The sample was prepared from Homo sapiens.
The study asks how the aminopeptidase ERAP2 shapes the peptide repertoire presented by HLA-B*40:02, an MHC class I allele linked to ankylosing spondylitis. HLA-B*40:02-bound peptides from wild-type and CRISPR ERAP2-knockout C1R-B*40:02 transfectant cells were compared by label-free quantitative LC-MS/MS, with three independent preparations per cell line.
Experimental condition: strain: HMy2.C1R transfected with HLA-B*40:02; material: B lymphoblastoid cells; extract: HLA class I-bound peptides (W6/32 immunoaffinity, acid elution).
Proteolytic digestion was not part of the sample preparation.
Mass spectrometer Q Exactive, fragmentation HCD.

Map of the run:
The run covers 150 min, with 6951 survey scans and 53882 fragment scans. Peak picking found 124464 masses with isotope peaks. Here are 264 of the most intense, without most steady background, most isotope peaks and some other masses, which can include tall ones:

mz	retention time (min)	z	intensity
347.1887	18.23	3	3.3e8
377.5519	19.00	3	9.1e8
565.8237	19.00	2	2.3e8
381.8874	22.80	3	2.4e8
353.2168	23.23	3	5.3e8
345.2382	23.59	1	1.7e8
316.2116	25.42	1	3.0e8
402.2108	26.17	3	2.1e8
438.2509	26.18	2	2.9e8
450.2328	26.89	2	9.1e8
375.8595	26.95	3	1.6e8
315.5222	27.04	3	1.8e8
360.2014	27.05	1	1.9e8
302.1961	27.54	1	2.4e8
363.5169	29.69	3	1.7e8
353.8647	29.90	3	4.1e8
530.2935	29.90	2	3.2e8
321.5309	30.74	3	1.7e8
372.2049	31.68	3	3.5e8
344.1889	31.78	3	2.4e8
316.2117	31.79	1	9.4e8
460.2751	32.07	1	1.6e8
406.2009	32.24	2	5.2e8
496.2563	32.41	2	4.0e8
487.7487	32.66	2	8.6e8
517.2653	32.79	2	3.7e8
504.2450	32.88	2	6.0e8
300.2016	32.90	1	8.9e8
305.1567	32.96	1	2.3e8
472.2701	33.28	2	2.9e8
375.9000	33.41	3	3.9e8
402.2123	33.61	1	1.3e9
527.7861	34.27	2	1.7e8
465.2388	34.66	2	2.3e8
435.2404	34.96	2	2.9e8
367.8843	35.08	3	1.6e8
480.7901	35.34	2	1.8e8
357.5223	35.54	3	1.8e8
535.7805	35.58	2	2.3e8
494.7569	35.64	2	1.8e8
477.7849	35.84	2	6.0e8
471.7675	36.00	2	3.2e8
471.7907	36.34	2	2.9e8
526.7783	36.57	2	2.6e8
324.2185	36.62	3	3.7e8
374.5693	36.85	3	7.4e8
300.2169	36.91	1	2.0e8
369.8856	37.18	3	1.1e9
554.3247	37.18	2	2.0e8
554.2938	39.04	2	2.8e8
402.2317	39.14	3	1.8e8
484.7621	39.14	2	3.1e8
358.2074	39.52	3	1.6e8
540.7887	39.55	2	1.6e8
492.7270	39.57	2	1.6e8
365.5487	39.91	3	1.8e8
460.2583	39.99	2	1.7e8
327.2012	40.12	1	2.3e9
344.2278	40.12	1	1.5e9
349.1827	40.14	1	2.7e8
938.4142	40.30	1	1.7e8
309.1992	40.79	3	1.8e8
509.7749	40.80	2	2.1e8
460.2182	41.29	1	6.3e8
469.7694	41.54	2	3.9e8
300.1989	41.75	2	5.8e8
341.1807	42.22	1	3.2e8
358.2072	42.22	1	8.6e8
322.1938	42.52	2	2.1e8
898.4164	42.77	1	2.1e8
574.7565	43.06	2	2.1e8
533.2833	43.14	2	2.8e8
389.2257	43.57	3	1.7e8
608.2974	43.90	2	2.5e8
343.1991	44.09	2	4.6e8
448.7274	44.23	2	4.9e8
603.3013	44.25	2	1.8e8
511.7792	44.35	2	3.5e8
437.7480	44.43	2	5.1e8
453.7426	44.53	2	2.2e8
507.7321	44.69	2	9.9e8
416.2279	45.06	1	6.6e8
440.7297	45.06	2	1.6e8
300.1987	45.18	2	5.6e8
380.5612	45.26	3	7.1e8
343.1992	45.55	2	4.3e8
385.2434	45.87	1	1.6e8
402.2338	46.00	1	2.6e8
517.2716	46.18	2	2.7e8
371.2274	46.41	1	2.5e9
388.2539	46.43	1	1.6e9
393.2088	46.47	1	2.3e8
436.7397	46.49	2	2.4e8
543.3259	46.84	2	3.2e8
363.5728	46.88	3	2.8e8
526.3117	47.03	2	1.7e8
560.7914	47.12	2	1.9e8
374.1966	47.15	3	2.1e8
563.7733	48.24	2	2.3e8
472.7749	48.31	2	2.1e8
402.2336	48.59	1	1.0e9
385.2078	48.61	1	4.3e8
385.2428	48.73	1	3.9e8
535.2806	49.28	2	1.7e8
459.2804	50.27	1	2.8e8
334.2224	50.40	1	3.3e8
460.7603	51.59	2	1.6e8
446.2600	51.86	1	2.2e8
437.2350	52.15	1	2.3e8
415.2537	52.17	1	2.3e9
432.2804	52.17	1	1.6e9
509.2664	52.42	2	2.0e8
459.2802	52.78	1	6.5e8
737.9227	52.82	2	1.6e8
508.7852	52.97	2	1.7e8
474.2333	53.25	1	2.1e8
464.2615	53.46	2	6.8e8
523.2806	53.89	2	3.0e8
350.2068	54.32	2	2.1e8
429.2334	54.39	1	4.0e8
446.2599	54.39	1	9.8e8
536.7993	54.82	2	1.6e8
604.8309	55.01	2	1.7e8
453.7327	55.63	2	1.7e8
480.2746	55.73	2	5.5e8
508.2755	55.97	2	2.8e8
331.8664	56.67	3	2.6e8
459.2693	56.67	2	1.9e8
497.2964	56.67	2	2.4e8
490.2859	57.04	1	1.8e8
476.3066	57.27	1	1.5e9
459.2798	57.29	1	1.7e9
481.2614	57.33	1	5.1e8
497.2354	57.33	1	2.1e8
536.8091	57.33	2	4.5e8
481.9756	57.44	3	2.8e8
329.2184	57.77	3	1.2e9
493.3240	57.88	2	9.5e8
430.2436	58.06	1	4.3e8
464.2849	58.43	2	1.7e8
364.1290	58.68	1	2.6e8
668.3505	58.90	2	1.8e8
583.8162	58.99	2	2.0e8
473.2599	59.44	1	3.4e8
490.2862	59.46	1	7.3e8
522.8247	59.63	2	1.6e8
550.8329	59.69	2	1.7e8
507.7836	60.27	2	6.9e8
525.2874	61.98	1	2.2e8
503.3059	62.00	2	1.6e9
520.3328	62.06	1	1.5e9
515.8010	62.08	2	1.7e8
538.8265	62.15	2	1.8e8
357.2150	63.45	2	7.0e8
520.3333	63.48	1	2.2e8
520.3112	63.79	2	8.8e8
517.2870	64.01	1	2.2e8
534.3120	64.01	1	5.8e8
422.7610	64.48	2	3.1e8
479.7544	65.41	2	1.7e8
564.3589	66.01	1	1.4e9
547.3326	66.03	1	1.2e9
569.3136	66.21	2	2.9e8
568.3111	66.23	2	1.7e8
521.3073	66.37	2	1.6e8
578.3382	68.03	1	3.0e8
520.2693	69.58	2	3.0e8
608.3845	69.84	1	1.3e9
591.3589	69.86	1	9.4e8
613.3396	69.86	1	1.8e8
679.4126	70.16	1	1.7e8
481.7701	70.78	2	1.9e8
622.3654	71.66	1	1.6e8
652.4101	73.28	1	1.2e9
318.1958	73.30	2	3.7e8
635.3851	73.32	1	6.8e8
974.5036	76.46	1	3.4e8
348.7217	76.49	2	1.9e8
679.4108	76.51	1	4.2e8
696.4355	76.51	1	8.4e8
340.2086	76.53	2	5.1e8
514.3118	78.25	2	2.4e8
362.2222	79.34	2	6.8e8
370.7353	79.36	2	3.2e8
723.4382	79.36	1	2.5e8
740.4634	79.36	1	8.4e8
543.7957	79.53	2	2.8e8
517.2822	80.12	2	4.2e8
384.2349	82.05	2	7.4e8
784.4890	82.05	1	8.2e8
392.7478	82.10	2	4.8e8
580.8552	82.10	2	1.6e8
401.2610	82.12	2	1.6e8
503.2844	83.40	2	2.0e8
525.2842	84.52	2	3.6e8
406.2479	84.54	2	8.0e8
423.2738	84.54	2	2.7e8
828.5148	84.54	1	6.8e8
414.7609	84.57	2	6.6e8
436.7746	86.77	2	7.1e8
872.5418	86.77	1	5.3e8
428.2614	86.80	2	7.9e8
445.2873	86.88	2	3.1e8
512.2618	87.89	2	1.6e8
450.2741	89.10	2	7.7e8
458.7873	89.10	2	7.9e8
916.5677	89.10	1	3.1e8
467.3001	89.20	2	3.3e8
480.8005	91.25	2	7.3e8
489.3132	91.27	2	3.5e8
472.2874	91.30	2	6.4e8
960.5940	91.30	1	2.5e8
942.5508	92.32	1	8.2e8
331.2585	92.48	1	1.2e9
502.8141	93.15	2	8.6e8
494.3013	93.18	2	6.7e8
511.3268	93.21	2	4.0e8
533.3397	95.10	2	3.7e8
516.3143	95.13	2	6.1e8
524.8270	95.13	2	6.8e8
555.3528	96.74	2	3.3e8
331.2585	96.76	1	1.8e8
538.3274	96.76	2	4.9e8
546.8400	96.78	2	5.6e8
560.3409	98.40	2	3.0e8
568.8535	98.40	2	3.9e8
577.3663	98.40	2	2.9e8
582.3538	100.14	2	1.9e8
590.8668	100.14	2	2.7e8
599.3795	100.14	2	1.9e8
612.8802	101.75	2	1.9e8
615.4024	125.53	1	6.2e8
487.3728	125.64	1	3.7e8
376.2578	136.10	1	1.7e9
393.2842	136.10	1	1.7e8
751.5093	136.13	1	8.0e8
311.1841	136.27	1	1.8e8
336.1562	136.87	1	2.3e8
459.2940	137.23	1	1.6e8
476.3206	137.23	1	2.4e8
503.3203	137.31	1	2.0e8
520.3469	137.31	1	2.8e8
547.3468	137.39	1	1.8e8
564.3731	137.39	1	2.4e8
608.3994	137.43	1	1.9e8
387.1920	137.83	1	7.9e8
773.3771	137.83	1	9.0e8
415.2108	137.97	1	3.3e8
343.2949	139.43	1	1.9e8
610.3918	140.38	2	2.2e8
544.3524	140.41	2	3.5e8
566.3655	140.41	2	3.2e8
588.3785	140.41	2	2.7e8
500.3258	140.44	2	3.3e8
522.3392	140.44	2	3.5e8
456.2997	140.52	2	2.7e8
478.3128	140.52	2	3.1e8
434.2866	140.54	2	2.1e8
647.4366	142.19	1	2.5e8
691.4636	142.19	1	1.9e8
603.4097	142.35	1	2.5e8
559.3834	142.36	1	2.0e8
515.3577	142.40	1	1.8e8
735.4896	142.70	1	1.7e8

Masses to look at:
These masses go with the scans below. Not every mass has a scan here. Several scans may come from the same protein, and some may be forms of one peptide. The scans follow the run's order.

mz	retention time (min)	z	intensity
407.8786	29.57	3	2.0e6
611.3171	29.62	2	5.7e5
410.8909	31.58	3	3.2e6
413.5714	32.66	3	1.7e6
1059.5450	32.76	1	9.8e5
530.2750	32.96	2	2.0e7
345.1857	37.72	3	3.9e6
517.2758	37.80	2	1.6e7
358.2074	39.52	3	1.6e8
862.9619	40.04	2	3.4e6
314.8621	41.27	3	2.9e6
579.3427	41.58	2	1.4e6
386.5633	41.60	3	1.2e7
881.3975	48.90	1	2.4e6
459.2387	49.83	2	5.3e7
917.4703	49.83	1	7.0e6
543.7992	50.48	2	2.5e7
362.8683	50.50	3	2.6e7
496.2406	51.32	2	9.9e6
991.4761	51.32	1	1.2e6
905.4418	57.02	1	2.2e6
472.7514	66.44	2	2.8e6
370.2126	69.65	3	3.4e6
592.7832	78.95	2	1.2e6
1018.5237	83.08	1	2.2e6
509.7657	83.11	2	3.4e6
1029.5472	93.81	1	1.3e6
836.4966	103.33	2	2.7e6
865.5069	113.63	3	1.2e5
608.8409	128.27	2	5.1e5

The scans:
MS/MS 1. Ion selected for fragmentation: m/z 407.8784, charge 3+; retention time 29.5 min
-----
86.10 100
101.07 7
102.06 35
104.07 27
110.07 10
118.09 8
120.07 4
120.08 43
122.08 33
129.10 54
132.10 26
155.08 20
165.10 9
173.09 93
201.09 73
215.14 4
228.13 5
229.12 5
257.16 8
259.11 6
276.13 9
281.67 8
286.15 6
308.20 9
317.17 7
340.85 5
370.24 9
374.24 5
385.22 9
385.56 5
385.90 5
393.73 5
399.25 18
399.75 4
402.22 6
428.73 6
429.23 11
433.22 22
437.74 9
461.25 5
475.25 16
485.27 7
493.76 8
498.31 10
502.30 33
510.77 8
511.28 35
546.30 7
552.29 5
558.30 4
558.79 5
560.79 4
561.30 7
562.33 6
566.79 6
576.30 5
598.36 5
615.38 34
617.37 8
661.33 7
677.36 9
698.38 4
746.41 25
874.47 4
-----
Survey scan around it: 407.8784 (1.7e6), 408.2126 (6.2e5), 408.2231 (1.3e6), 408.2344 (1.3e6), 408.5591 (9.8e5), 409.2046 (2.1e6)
Sequences that fit:
* AEFQENVRKT, 0.99
From: Kinetochore protein Spc25 (SPC25, Q9HBM1)
Explained peaks: imm. Q at 101.07; y1-H2O at 102.06; y1 at 120.07; imm. F at 120.08; a2 at 173.09; b2 at 201.09; y7-H2O++ at 428.73; y7-NH3++ at 429.23; y7++ at 437.74; y8++ at 511.28; y9-H2O++ at 566.79; y5 at 617.37; y6 at 746.41; y7 at 874.47
Probable co-eluting peptide: REFLDGTRKT [z=3] - b2 at 286.15; b3 at 433.22; b4 at 546.30; y5 at 562.33; b5 at 661.33; y6 at 677.36

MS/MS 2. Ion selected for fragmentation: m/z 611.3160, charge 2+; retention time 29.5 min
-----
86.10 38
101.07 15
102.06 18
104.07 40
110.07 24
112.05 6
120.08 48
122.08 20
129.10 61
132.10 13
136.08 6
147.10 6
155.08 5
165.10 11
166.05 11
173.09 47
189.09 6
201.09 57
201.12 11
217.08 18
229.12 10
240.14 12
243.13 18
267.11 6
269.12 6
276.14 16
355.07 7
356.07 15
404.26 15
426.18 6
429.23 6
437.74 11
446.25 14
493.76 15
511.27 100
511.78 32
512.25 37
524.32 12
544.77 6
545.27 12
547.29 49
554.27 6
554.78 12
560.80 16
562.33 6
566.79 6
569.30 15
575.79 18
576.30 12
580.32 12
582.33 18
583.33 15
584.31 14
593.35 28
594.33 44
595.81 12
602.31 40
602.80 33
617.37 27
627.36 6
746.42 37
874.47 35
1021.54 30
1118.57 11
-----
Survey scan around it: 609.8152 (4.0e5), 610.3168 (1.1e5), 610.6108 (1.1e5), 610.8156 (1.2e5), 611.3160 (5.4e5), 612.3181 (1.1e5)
Same neutral mass as scan 1, in a different charge state and at about the same time. The peaks in common include that scan's b2, y5, y6, y7, y7++ and y8++.
Sequences that fit:
* AEFQENVRKT, 0.99
From: Kinetochore protein Spc25 (SPC25, Q9HBM1)
Explained peaks: imm. Q at 101.07; y1-H2O at 102.06; imm. F at 120.08; a2 at 173.09; b2 at 201.09; y3 at 404.26; y7-NH3++ at 429.23; y7++ at 437.74; y8++ at 511.27; y9-H2O++ at 566.79; y9++ at 575.79; precursor-H2O++ at 602.31; precursor-NH3++ at 602.80; y5 at 617.37; y6 at 746.42; y7 at 874.47; y8 at 1021.54

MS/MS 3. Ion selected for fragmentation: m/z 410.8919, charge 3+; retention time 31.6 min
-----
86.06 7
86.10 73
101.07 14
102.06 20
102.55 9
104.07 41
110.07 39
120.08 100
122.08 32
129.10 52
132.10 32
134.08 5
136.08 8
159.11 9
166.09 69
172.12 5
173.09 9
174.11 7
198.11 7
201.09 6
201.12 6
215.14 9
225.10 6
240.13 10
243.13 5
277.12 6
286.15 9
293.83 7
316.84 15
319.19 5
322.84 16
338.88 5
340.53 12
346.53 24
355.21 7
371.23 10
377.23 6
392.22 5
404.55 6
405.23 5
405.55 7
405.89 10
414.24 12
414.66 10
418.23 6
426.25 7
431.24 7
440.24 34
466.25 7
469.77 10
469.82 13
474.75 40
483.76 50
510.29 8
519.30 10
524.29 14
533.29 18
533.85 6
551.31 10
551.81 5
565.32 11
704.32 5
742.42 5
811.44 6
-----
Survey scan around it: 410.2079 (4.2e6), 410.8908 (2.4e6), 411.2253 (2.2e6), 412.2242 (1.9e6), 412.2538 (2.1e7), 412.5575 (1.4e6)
Sequences that fit:
* REKQTVHSVF, 0.99
From: ATP-binding cassette sub-family D member 3 (ABCD3, P28288)
Explained peaks: imm. Q at 101.07; imm. E at 102.06; imm. H at 110.07; imm. F at 120.08; y1 at 166.09; b2 at 286.15; b3 at 414.24; b7-H2O++ at 431.24; b7++ at 440.24; b8-H2O++ at 474.75; b8++ at 483.76; b9++ at 533.29; b6 at 742.42

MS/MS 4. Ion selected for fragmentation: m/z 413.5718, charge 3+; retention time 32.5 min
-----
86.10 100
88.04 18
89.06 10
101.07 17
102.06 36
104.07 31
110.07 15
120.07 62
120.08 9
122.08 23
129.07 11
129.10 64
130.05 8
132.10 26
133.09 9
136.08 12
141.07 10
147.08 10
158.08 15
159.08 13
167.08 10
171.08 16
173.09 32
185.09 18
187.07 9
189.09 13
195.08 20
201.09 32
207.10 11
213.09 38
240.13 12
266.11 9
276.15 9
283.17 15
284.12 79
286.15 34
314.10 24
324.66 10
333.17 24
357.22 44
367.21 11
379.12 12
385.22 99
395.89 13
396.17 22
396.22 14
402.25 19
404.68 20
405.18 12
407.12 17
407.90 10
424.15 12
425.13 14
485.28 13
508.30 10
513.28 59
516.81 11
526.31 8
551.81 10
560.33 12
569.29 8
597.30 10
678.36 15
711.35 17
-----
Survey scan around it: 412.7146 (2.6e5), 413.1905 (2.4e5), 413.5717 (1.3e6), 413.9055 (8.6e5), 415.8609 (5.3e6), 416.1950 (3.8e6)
Sequences that fit:
* KEYKEKLLST, 0.90
From: Centromere protein K (CENPK, Q9BS16)
Explained peaks: imm. L/I at 86.10; y1-H2O at 102.06; y1 at 120.07; imm. Y at 136.08; y2-H2O at 189.09; y2 at 207.10; b2-H2O at 240.13; precursor-NH3+++ at 407.90; b8-NH3++ at 508.30; b8++ at 516.81; b9-NH3++ at 551.81; b9++ at 560.33; b5 at 678.36

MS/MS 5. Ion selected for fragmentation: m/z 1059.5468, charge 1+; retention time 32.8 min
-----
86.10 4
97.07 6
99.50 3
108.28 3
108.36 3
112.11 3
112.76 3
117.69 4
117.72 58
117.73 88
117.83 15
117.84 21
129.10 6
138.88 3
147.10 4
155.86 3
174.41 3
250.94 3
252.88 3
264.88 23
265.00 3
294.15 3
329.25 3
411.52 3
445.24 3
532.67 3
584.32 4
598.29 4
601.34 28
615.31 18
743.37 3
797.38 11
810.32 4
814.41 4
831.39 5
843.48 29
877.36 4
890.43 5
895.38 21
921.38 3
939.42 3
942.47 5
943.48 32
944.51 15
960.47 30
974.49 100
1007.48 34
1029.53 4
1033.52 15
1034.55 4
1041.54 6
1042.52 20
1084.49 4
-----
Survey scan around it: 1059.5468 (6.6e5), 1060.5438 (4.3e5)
Sequences that fit:
* SEIERQAQV, 0.99
From: ADP-ribosylation factor GTPase-activating protein 2 (ARFGAP2, Q8N6H7)
Explained peaks: imm. L/I at 86.10; y4 at 445.24; y5-NH3 at 584.32; y5 at 601.34; b5 at 615.31; b6 at 743.37; b7-NH3 at 797.38; b7 at 814.41; y7 at 843.48; b8 at 942.47; precursor-H2O at 1041.54; precursor-NH3 at 1042.52

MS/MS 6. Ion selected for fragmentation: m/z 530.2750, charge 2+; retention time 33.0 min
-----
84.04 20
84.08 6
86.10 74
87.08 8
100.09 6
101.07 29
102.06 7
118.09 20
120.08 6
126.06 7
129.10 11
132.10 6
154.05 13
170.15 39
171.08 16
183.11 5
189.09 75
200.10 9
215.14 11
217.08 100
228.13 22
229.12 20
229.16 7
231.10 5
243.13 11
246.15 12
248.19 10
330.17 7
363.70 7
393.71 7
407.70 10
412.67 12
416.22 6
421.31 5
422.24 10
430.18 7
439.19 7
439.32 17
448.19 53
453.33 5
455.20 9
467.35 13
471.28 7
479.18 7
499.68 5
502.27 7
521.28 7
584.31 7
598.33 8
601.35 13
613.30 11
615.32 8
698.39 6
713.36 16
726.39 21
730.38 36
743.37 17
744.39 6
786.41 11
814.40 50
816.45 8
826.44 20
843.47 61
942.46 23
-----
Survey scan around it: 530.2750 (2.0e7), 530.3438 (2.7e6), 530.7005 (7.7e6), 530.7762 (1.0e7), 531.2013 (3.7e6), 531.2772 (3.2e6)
Same neutral mass as scan 5, in a different charge state and at about the same time. Recurring here: scan 5's b5, b6, b7, b8, y5 and y7.
Sequences that fit:
* SEIERQAQV, 0.99
From: ADP-ribosylation factor GTPase-activating protein 2 (ARFGAP2, Q8N6H7)
Explained peaks: imm. E-H2O at 84.04; imm. L/I at 86.10; imm. Q at 101.07; imm. E at 102.06; y1 at 118.09; a2 at 189.09; internal QA at 200.10; internal EI-CO at 215.14; b2 at 217.08; y2-H2O at 228.13; y2-NH3 at 229.12; internal EI at 243.13; y2 at 246.15; b3 at 330.17; b7++ at 407.70; y7++ at 422.24; y5-NH3 at 584.31; y5 at 601.35; b5 at 615.32; y6-NH3 at 713.36; y6 at 730.38; b6 at 743.37; a7 at 786.41; b7 at 814.40; y7-NH3 at 826.44; y7 at 843.47; b8 at 942.46

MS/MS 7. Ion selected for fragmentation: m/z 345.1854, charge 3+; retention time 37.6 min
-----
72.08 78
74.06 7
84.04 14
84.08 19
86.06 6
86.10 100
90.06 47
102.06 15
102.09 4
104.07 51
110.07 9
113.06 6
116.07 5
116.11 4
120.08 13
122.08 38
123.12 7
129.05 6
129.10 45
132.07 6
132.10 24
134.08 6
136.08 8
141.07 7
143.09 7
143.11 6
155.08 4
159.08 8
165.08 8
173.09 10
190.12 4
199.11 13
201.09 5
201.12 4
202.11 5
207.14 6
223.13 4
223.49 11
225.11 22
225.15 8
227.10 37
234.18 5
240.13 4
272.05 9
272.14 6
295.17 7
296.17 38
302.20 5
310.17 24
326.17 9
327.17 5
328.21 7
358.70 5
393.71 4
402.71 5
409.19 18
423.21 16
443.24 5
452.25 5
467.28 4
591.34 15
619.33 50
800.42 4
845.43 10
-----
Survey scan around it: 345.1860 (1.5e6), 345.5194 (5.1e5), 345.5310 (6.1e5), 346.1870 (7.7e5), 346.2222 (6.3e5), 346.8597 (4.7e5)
Sequences that fit:
* RDHPLPEVA, 0.99
From: Cytochrome c oxidase subunit 4 isoform 1, mitochondrial (COX4I1, P13073)
Explained peaks: imm. V at 72.08; imm. E-H2O at 84.04; imm. L/I at 86.10; y1 at 90.06; imm. E at 102.06; imm. H at 110.07; b2 at 272.14; b5++ at 310.17; b6++ at 358.70; b7++ at 423.21; a5 at 591.34; b5 at 619.33; b7 at 845.43

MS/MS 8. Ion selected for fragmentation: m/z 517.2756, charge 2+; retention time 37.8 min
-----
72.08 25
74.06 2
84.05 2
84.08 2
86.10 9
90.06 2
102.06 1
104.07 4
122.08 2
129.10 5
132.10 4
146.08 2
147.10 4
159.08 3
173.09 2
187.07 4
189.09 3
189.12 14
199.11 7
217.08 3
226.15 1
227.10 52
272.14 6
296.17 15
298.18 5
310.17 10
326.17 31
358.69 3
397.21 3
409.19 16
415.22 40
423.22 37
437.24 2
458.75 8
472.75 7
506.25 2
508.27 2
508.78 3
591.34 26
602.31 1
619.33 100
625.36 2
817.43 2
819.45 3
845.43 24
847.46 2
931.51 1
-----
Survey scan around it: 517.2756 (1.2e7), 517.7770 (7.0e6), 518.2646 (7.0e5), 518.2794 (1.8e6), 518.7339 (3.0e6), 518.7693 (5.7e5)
Same neutral mass as scan 7, at another charge and at about the same time. The peaks in common include that scan's b2, b5, b5++, b6++, b7, b7++ and y1.
Sequences that fit:
* RDHPLPEVA, 0.99
From: Cytochrome c oxidase subunit 4 isoform 1, mitochondrial (COX4I1, P13073)
Explained peaks: imm. V at 72.08; imm. E-H2O at 84.05; imm. L/I at 86.10; y1 at 90.06; imm. E at 102.06; y2 at 189.12; internal PE-CO at 199.11; internal PE at 227.10; b2 at 272.14; b5++ at 310.17; internal PEV at 326.17; b6++ at 358.69; y4-H2O at 397.21; b3 at 409.19; y4 at 415.22; b7++ at 423.22; internal PLPE at 437.24; b8++ at 472.75; b4 at 506.25; precursor-H2O++ at 508.27; a5 at 591.34; b5-NH3 at 602.31; b5 at 619.33; y6 at 625.36; a7 at 817.43; b7 at 845.43

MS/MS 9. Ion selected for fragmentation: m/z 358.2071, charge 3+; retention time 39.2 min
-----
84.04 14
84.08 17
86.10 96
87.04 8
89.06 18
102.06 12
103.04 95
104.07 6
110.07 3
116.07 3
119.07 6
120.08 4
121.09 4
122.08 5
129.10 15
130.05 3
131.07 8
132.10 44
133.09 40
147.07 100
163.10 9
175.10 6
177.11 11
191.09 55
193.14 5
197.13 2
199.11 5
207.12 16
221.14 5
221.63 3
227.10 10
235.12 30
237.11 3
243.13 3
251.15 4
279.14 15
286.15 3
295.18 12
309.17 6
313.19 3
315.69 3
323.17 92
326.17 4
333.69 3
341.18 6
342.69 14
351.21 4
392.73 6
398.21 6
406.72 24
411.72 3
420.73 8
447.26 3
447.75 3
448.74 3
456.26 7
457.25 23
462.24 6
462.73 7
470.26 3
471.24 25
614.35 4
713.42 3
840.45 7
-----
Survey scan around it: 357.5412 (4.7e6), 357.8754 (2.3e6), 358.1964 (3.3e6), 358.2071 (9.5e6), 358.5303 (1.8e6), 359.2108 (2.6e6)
Sequences that fit: unidentified

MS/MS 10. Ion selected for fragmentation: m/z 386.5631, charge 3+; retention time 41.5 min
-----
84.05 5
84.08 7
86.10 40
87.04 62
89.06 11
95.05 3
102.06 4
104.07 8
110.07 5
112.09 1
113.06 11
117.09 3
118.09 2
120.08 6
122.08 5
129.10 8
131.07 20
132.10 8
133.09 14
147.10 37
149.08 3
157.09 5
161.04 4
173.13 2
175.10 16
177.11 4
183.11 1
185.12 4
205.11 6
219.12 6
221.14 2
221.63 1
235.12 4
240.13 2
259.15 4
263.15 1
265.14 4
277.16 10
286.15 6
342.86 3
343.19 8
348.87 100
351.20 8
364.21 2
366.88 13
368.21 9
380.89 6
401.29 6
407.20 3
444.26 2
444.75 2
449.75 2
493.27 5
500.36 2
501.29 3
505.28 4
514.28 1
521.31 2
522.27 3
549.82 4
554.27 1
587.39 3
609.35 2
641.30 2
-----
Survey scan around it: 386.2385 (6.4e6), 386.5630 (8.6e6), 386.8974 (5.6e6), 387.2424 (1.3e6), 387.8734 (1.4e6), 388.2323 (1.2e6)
Sequences that fit:
* RERESVLRL, 0.99
From: E3 ubiquitin-protein ligase UBR5 (UBR5, O95071)
Explained peaks: imm. E-H2O at 84.05; imm. L/I at 86.10; imm. E at 102.06; imm. R-NH3 at 112.09; y1 at 132.10; b3++ at 221.63; b2 at 286.15; precursor-NH3+++ at 380.89; y3 at 401.29; y4 at 500.36; y8++ at 501.29; b8-NH3++ at 505.28; b4-NH3 at 554.27; y5 at 587.39; b5-NH3 at 641.30

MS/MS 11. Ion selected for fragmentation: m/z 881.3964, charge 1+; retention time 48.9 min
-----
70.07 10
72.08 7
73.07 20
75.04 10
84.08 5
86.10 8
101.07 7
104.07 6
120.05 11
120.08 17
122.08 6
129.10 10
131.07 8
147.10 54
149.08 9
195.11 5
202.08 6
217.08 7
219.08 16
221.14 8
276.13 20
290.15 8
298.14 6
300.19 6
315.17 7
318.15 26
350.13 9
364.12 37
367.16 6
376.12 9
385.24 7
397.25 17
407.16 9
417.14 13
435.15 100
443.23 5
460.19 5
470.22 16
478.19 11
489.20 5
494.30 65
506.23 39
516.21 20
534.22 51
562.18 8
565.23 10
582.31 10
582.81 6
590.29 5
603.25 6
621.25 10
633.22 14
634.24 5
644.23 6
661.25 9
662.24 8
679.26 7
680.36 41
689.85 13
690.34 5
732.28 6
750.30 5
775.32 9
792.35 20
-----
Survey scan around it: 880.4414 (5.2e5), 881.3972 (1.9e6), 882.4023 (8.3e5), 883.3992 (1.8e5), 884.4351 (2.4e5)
Sequences that fit:
* SEM[Oxidation]AVSEL, 0.99
From: Splicing factor 3B subunit 3 (SF3B3, Q15393)
Explained peaks: imm. V at 72.08; imm. L/I at 86.10; b2 at 217.08; internal M[Oxidation]AV at 318.15; b3 at 364.12; a4 at 407.16; b4-H2O at 417.14; b4 at 435.15; b5-CH4SO at 470.22; a5 at 506.23; b5-H2O at 516.21; b5 at 534.22; b6-H2O at 603.25; b6 at 621.25; b7-H2O at 732.28; b7 at 750.30

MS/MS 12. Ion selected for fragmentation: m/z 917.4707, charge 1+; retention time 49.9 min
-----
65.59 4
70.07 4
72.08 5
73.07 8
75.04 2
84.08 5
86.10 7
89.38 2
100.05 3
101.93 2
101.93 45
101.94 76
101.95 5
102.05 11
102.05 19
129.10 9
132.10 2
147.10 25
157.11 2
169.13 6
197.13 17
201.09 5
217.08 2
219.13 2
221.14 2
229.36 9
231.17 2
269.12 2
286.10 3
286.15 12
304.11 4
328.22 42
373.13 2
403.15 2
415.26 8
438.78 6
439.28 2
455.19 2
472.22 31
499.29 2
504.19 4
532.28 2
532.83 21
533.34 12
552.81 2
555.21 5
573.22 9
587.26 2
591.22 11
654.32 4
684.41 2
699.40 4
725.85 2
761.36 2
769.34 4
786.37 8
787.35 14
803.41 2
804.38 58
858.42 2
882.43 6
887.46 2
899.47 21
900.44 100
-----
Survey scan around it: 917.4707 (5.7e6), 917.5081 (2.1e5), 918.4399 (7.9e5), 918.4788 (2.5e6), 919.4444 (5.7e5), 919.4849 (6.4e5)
Sequences that fit:
* REGEGGLSL, 0.99
From: Helicase MOV-10 (MOV10, Q9HCE1)
Explained peaks: imm. L/I at 86.10; imm. E at 102.05; y1 at 132.10; y2 at 219.13; b2 at 286.15; internal EGEG at 373.13; b4-NH3 at 455.19; b4 at 472.22; y8 at 761.36; b8-NH3 at 769.34; b8 at 786.37; precursor-H2O at 899.47; precursor-NH3 at 900.44
Probable co-eluting peptide: AESDTSPVL [z=1] - b2 at 201.09; y2 at 231.17; y3 at 328.22; b5 at 504.19; b6 at 591.22; b8 at 787.35

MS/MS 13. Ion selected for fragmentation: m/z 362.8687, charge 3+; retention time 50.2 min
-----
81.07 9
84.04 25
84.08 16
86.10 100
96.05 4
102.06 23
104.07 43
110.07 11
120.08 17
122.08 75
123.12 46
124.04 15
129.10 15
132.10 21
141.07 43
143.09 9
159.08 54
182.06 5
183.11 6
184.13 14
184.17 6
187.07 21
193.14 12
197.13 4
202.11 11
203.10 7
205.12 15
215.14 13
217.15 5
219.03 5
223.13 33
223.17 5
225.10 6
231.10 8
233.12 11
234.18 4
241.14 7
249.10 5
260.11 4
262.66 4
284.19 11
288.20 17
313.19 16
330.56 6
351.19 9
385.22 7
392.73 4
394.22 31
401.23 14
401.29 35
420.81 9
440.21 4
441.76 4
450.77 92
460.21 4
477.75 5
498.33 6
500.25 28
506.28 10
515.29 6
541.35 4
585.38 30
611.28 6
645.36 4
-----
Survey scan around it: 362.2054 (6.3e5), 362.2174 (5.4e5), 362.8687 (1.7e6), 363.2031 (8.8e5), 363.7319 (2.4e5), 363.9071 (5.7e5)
Sequences that fit:
* GEVREDLRL, 0.99
From: Eukaryotic translation initiation factor 5A-1 (EIF5A, P63241)
Explained peaks: imm. E-H2O at 84.04; imm. L/I at 86.10; imm. E at 102.06; y1 at 132.10; a2 at 159.08; b2 at 187.07; y2 at 288.20; internal EVR at 385.22; y6++ at 401.23; y3 at 401.29; y7-H2O++ at 441.76; y7++ at 450.77; internal VRED at 500.25; y8-H2O++ at 506.28; y8++ at 515.29; y5 at 645.36

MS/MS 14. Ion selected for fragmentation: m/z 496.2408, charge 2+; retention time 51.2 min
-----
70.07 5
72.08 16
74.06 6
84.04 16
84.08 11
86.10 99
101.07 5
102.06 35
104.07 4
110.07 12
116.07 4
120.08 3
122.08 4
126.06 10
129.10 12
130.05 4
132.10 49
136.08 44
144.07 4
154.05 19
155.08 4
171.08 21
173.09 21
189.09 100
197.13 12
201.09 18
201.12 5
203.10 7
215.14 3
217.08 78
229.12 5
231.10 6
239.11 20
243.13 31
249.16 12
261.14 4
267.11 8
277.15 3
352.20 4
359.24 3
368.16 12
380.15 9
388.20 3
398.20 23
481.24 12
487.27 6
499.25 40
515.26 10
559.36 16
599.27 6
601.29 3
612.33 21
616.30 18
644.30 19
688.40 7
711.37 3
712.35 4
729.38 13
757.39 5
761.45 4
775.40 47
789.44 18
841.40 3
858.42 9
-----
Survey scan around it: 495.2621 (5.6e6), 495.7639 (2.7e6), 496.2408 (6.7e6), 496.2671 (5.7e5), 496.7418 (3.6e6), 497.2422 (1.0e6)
Sequences that fit:
* SEYITHEI, 0.90
* SEYLTHEL, 0.05
From: Mitotic checkpoint serine/threonine-protein kinase BUB1 beta (BUB1B, O60566) (or a close relative)
Explained peaks for the first candidate: imm. T at 74.06; imm. E-H2O at 84.04; imm. L/I at 86.10; imm. E at 102.06; imm. H at 110.07; y1 at 132.10; imm. Y at 136.08; a2 at 189.09; internal IT-H2O at 197.13; internal IT at 215.14; b2 at 217.08; internal TH at 239.11; y2-H2O at 243.13; internal YI-CO at 249.16; y2 at 261.14; internal HE at 267.11; internal YI at 277.15; internal ITH at 352.20; internal THE at 368.16; b3 at 380.15; y6++ at 388.20; y3 at 398.20; y4-H2O at 481.24; y4 at 499.25; internal YITH at 515.26; y5 at 612.33; y6-H2O at 757.39; y6 at 775.40

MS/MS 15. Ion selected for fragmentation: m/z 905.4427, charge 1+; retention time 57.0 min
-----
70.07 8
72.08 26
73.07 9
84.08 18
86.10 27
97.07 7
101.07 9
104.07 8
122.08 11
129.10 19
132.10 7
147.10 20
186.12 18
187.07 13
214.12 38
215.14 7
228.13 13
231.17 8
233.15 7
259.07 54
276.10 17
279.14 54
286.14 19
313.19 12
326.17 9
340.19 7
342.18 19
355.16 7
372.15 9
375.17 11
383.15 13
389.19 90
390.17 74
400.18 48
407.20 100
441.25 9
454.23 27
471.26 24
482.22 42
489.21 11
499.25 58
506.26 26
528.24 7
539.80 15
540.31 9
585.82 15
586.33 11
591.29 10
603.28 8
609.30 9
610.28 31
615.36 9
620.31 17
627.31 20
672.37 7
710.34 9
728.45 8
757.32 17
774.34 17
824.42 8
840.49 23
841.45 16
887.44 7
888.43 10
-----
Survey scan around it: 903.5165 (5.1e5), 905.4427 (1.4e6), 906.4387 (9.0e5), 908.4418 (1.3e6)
Sequences that fit:
* GEVNVQM[Oxidation]L, 0.99
From: E3 ubiquitin-protein ligase UBR5 (UBR5, O95071)
Explained peaks: imm. V at 72.08; imm. L/I at 86.10; imm. Q at 101.07; y1 at 132.10; internal VN-CO at 186.12; b2 at 187.07; internal VN at 214.12; y2-CH4SO at 215.14; internal VQ at 228.13; internal QM[Oxidation] at 276.10; y2 at 279.14; b3 at 286.14; internal VNV at 313.19; internal NVQ at 342.18; internal VQM[Oxidation] at 375.17; b4-NH3 at 383.15; y3-H2O at 389.19; b4 at 400.18; y3 at 407.20; internal VNVQ at 441.25; b5-NH3 at 482.22; internal NVQM[Oxidation] at 489.21; b5 at 499.25; y4 at 506.26; y5-NH3 at 603.28; b6-H2O at 609.30; b6-NH3 at 610.28; y5 at 620.31; b6 at 627.31; b7-CH4SO at 710.34; b7-NH3 at 757.32; b7 at 774.34; precursor-H2O at 887.44

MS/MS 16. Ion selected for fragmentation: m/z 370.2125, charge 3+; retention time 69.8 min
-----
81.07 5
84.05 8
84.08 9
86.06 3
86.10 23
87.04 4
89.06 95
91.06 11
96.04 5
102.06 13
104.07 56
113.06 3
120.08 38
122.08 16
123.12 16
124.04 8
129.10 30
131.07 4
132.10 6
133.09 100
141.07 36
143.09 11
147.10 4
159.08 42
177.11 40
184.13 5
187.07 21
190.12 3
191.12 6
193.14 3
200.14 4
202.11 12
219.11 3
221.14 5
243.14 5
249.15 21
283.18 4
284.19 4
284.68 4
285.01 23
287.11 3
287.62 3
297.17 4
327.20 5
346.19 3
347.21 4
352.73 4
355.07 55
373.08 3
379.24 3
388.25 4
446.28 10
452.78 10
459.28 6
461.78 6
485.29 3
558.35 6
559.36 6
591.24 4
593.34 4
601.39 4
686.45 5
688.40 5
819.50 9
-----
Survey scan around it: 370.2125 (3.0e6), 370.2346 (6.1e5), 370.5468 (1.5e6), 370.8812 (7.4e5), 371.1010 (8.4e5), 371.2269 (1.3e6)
Sequences that fit: not identified

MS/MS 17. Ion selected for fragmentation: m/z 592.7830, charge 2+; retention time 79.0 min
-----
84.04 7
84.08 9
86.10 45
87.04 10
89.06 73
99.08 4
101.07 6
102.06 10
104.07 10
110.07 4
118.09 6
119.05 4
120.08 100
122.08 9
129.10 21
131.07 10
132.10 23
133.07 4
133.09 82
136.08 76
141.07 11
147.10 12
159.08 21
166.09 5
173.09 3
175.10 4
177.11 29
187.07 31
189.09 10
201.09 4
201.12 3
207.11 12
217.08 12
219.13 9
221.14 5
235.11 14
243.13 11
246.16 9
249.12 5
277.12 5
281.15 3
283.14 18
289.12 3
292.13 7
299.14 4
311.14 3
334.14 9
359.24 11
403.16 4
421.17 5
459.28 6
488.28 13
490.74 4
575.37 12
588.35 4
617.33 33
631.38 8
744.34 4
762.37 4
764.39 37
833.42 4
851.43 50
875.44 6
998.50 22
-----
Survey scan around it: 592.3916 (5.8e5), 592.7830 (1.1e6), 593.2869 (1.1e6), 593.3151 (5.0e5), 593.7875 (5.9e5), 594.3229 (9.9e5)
Sequences that fit:
* GEFSFEEIRA, 0.99
From: Mitotic checkpoint serine/threonine-protein kinase BUB1 beta (BUB1B, O60566)
Explained peaks: imm. E-H2O at 84.04; imm. L/I at 86.10; imm. E at 102.06; imm. F at 120.08; a2 at 159.08; b2 at 187.07; y2 at 246.16; b3 at 334.14; y3 at 359.24; b4-H2O at 403.16; b4 at 421.17; y4 at 488.28; y8-H2O++ at 490.74; y5 at 617.33; y6 at 764.39; y7-H2O at 833.42; y7 at 851.43; y8 at 998.50

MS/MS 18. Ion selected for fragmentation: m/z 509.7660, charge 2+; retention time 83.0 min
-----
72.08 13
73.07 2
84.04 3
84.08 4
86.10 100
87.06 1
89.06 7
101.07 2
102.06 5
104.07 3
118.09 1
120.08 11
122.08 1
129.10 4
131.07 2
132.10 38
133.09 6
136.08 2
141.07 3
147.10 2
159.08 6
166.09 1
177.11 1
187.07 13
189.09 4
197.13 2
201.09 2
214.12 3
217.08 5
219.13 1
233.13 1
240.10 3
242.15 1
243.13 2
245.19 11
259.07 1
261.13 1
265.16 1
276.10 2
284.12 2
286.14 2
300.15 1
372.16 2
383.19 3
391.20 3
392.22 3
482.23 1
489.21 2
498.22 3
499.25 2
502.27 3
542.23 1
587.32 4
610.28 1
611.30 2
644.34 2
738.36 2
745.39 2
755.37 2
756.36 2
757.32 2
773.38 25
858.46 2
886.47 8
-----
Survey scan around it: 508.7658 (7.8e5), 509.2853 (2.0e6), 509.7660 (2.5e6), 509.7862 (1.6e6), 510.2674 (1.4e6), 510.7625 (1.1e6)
Against scan 15, the neutral mass is about 113.08 Da heavier. The peaks in common include that scan's b2, b3, b5 and y1. Moved by the same mass: that scan's y2 to 392.22 (y3 here).
Sequences that fit:
* GEVNVQM[Oxidation]LI, 0.99
From: E3 ubiquitin-protein ligase UBR5 (UBR5, O95071)
Explained peaks: imm. V at 72.08; imm. E-H2O at 84.04; imm. L/I at 86.10; imm. N at 87.06; imm. Q at 101.07; imm. E at 102.06; y1 at 132.10; a2 at 159.08; b2 at 187.07; internal VN at 214.12; internal M[Oxidation]L-CO at 233.13; y2 at 245.19; internal M[Oxidation]L at 261.13; internal QM[Oxidation] at 276.10; b3 at 286.14; y3 at 392.22; b5-NH3 at 482.23; internal NVQM[Oxidation] at 489.21; b5 at 499.25; b6-NH3 at 610.28; b7-NH3 at 757.32

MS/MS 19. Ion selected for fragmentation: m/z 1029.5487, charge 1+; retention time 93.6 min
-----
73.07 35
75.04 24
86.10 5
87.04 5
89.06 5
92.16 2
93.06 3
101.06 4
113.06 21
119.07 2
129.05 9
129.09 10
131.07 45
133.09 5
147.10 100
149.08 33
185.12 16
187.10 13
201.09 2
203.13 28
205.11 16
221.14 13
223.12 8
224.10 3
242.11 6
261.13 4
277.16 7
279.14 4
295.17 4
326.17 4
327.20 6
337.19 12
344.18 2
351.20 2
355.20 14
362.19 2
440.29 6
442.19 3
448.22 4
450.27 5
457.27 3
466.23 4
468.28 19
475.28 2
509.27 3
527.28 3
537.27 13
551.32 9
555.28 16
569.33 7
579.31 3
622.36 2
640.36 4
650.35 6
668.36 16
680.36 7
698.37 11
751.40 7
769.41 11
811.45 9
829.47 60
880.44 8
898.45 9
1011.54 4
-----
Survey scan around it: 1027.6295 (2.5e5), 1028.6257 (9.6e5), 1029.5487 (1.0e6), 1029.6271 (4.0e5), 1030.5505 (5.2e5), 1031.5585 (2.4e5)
Sequences that fit:
* AEPGSILTEL, 0.99
From: E3 ubiquitin-protein ligase UBR5 (UBR5, O95071)
Explained peaks: imm. L/I at 86.10; b2 at 201.09; internal PGS-H2O at 224.10; internal PGS at 242.11; y3-H2O at 344.18; internal PGSI at 355.20; y3 at 362.19; b5 at 442.19; y4-H2O at 457.27; internal PGSIL at 468.28; y4 at 475.28; a6 at 527.28; b6-H2O at 537.27; b6 at 555.28; internal PGSILT at 569.33; a7 at 640.36; b7-H2O at 650.35; b7 at 668.36; b8-H2O at 751.40; b8 at 769.41; y8-H2O at 811.45; y8 at 829.47; b9-H2O at 880.44; b9 at 898.45; precursor-H2O at 1011.54

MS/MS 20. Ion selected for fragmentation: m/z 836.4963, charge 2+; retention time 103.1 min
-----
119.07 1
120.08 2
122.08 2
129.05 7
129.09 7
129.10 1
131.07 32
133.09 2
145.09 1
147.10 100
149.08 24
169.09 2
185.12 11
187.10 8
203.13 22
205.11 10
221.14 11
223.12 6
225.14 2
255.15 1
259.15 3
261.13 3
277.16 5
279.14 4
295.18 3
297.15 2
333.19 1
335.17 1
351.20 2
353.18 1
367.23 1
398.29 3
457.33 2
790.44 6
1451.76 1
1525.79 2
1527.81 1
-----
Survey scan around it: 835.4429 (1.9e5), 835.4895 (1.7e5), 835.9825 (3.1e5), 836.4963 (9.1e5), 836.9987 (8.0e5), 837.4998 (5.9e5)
Sequences that fit: unidentified

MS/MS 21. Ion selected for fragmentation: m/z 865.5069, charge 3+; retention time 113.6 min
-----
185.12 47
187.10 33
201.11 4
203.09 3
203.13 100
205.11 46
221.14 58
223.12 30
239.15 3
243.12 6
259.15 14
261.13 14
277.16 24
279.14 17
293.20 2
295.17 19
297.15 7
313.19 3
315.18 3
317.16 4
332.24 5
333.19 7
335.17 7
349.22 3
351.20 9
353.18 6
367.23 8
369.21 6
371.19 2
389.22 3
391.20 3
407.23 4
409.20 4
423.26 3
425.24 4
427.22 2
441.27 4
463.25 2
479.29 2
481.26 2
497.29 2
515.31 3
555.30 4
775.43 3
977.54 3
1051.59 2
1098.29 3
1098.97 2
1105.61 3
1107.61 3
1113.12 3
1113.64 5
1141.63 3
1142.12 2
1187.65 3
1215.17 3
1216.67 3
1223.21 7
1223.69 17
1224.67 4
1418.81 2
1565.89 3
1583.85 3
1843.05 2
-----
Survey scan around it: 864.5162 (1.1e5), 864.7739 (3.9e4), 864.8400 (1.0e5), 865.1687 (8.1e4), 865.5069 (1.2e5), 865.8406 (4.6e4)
Sequences that fit: none found

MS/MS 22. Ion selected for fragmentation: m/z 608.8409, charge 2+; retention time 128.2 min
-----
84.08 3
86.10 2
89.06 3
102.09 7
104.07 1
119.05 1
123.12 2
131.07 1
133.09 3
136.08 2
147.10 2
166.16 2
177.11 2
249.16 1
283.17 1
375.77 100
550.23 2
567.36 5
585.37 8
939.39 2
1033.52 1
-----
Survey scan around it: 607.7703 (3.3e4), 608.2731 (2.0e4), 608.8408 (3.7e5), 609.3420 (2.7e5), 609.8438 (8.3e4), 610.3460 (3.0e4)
Sequences that fit: not identified

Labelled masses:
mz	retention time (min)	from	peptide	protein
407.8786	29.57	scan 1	AEFQENVRKT	SPC25
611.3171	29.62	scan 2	AEFQENVRKT	SPC25
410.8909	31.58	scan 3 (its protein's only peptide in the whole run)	REKQTVHSVF	ABCD3 (rests on one peptide)
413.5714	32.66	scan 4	KEYKEKLLST	CENPK
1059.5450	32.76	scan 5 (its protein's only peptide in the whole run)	SEIERQAQV	ARFGAP2 (rests on one peptide)
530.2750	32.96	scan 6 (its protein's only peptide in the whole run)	SEIERQAQV	ARFGAP2 (rests on one peptide)
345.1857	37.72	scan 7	RDHPLPEVA	COX4I1
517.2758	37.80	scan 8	RDHPLPEVA	COX4I1
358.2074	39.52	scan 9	no label	-
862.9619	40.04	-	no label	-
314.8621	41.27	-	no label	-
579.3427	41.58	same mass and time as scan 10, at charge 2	RERESVLRL	UBR5
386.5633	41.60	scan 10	RERESVLRL	UBR5
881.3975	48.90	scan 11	SEM[Oxidation]AVSEL	SF3B3
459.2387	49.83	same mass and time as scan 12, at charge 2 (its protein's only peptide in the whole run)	REGEGGLSL	MOV10 (rests on one peptide)
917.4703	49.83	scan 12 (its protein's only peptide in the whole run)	REGEGGLSL	MOV10 (rests on one peptide)
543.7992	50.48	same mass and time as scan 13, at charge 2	GEVREDLRL	EIF5A
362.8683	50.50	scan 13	GEVREDLRL	EIF5A
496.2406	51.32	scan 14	SEYITHEI	BUB1B (or a close relative)
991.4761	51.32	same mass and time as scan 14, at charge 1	SEYITHEI	BUB1B (or a close relative)
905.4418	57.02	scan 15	GEVNVQM[Oxidation]L	UBR5
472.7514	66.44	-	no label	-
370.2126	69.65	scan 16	no label	-
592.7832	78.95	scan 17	GEFSFEEIRA	BUB1B
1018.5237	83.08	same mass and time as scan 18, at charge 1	GEVNVQM[Oxidation]LI	UBR5
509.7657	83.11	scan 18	GEVNVQM[Oxidation]LI	UBR5
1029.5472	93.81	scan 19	AEPGSILTEL	UBR5
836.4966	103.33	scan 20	no label	-
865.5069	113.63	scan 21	no label	-
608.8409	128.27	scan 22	no label	-

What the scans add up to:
- Scans 10, 15, 18 and 19: 4 peptides of E3 ubiquitin-protein ligase UBR5 (UBR5, O95071). These scans cover residues 309-317, 2206-2215 and 2683-2691 of its 2799 residues.
- Scans 14 and 17: 2 peptides of Mitotic checkpoint serine/threonine-protein kinase BUB1 beta (BUB1B, O60566). These scans cover residues 408-417 and 851-858 of its 1050 residues. 1 of the peptides could also come from a close relative.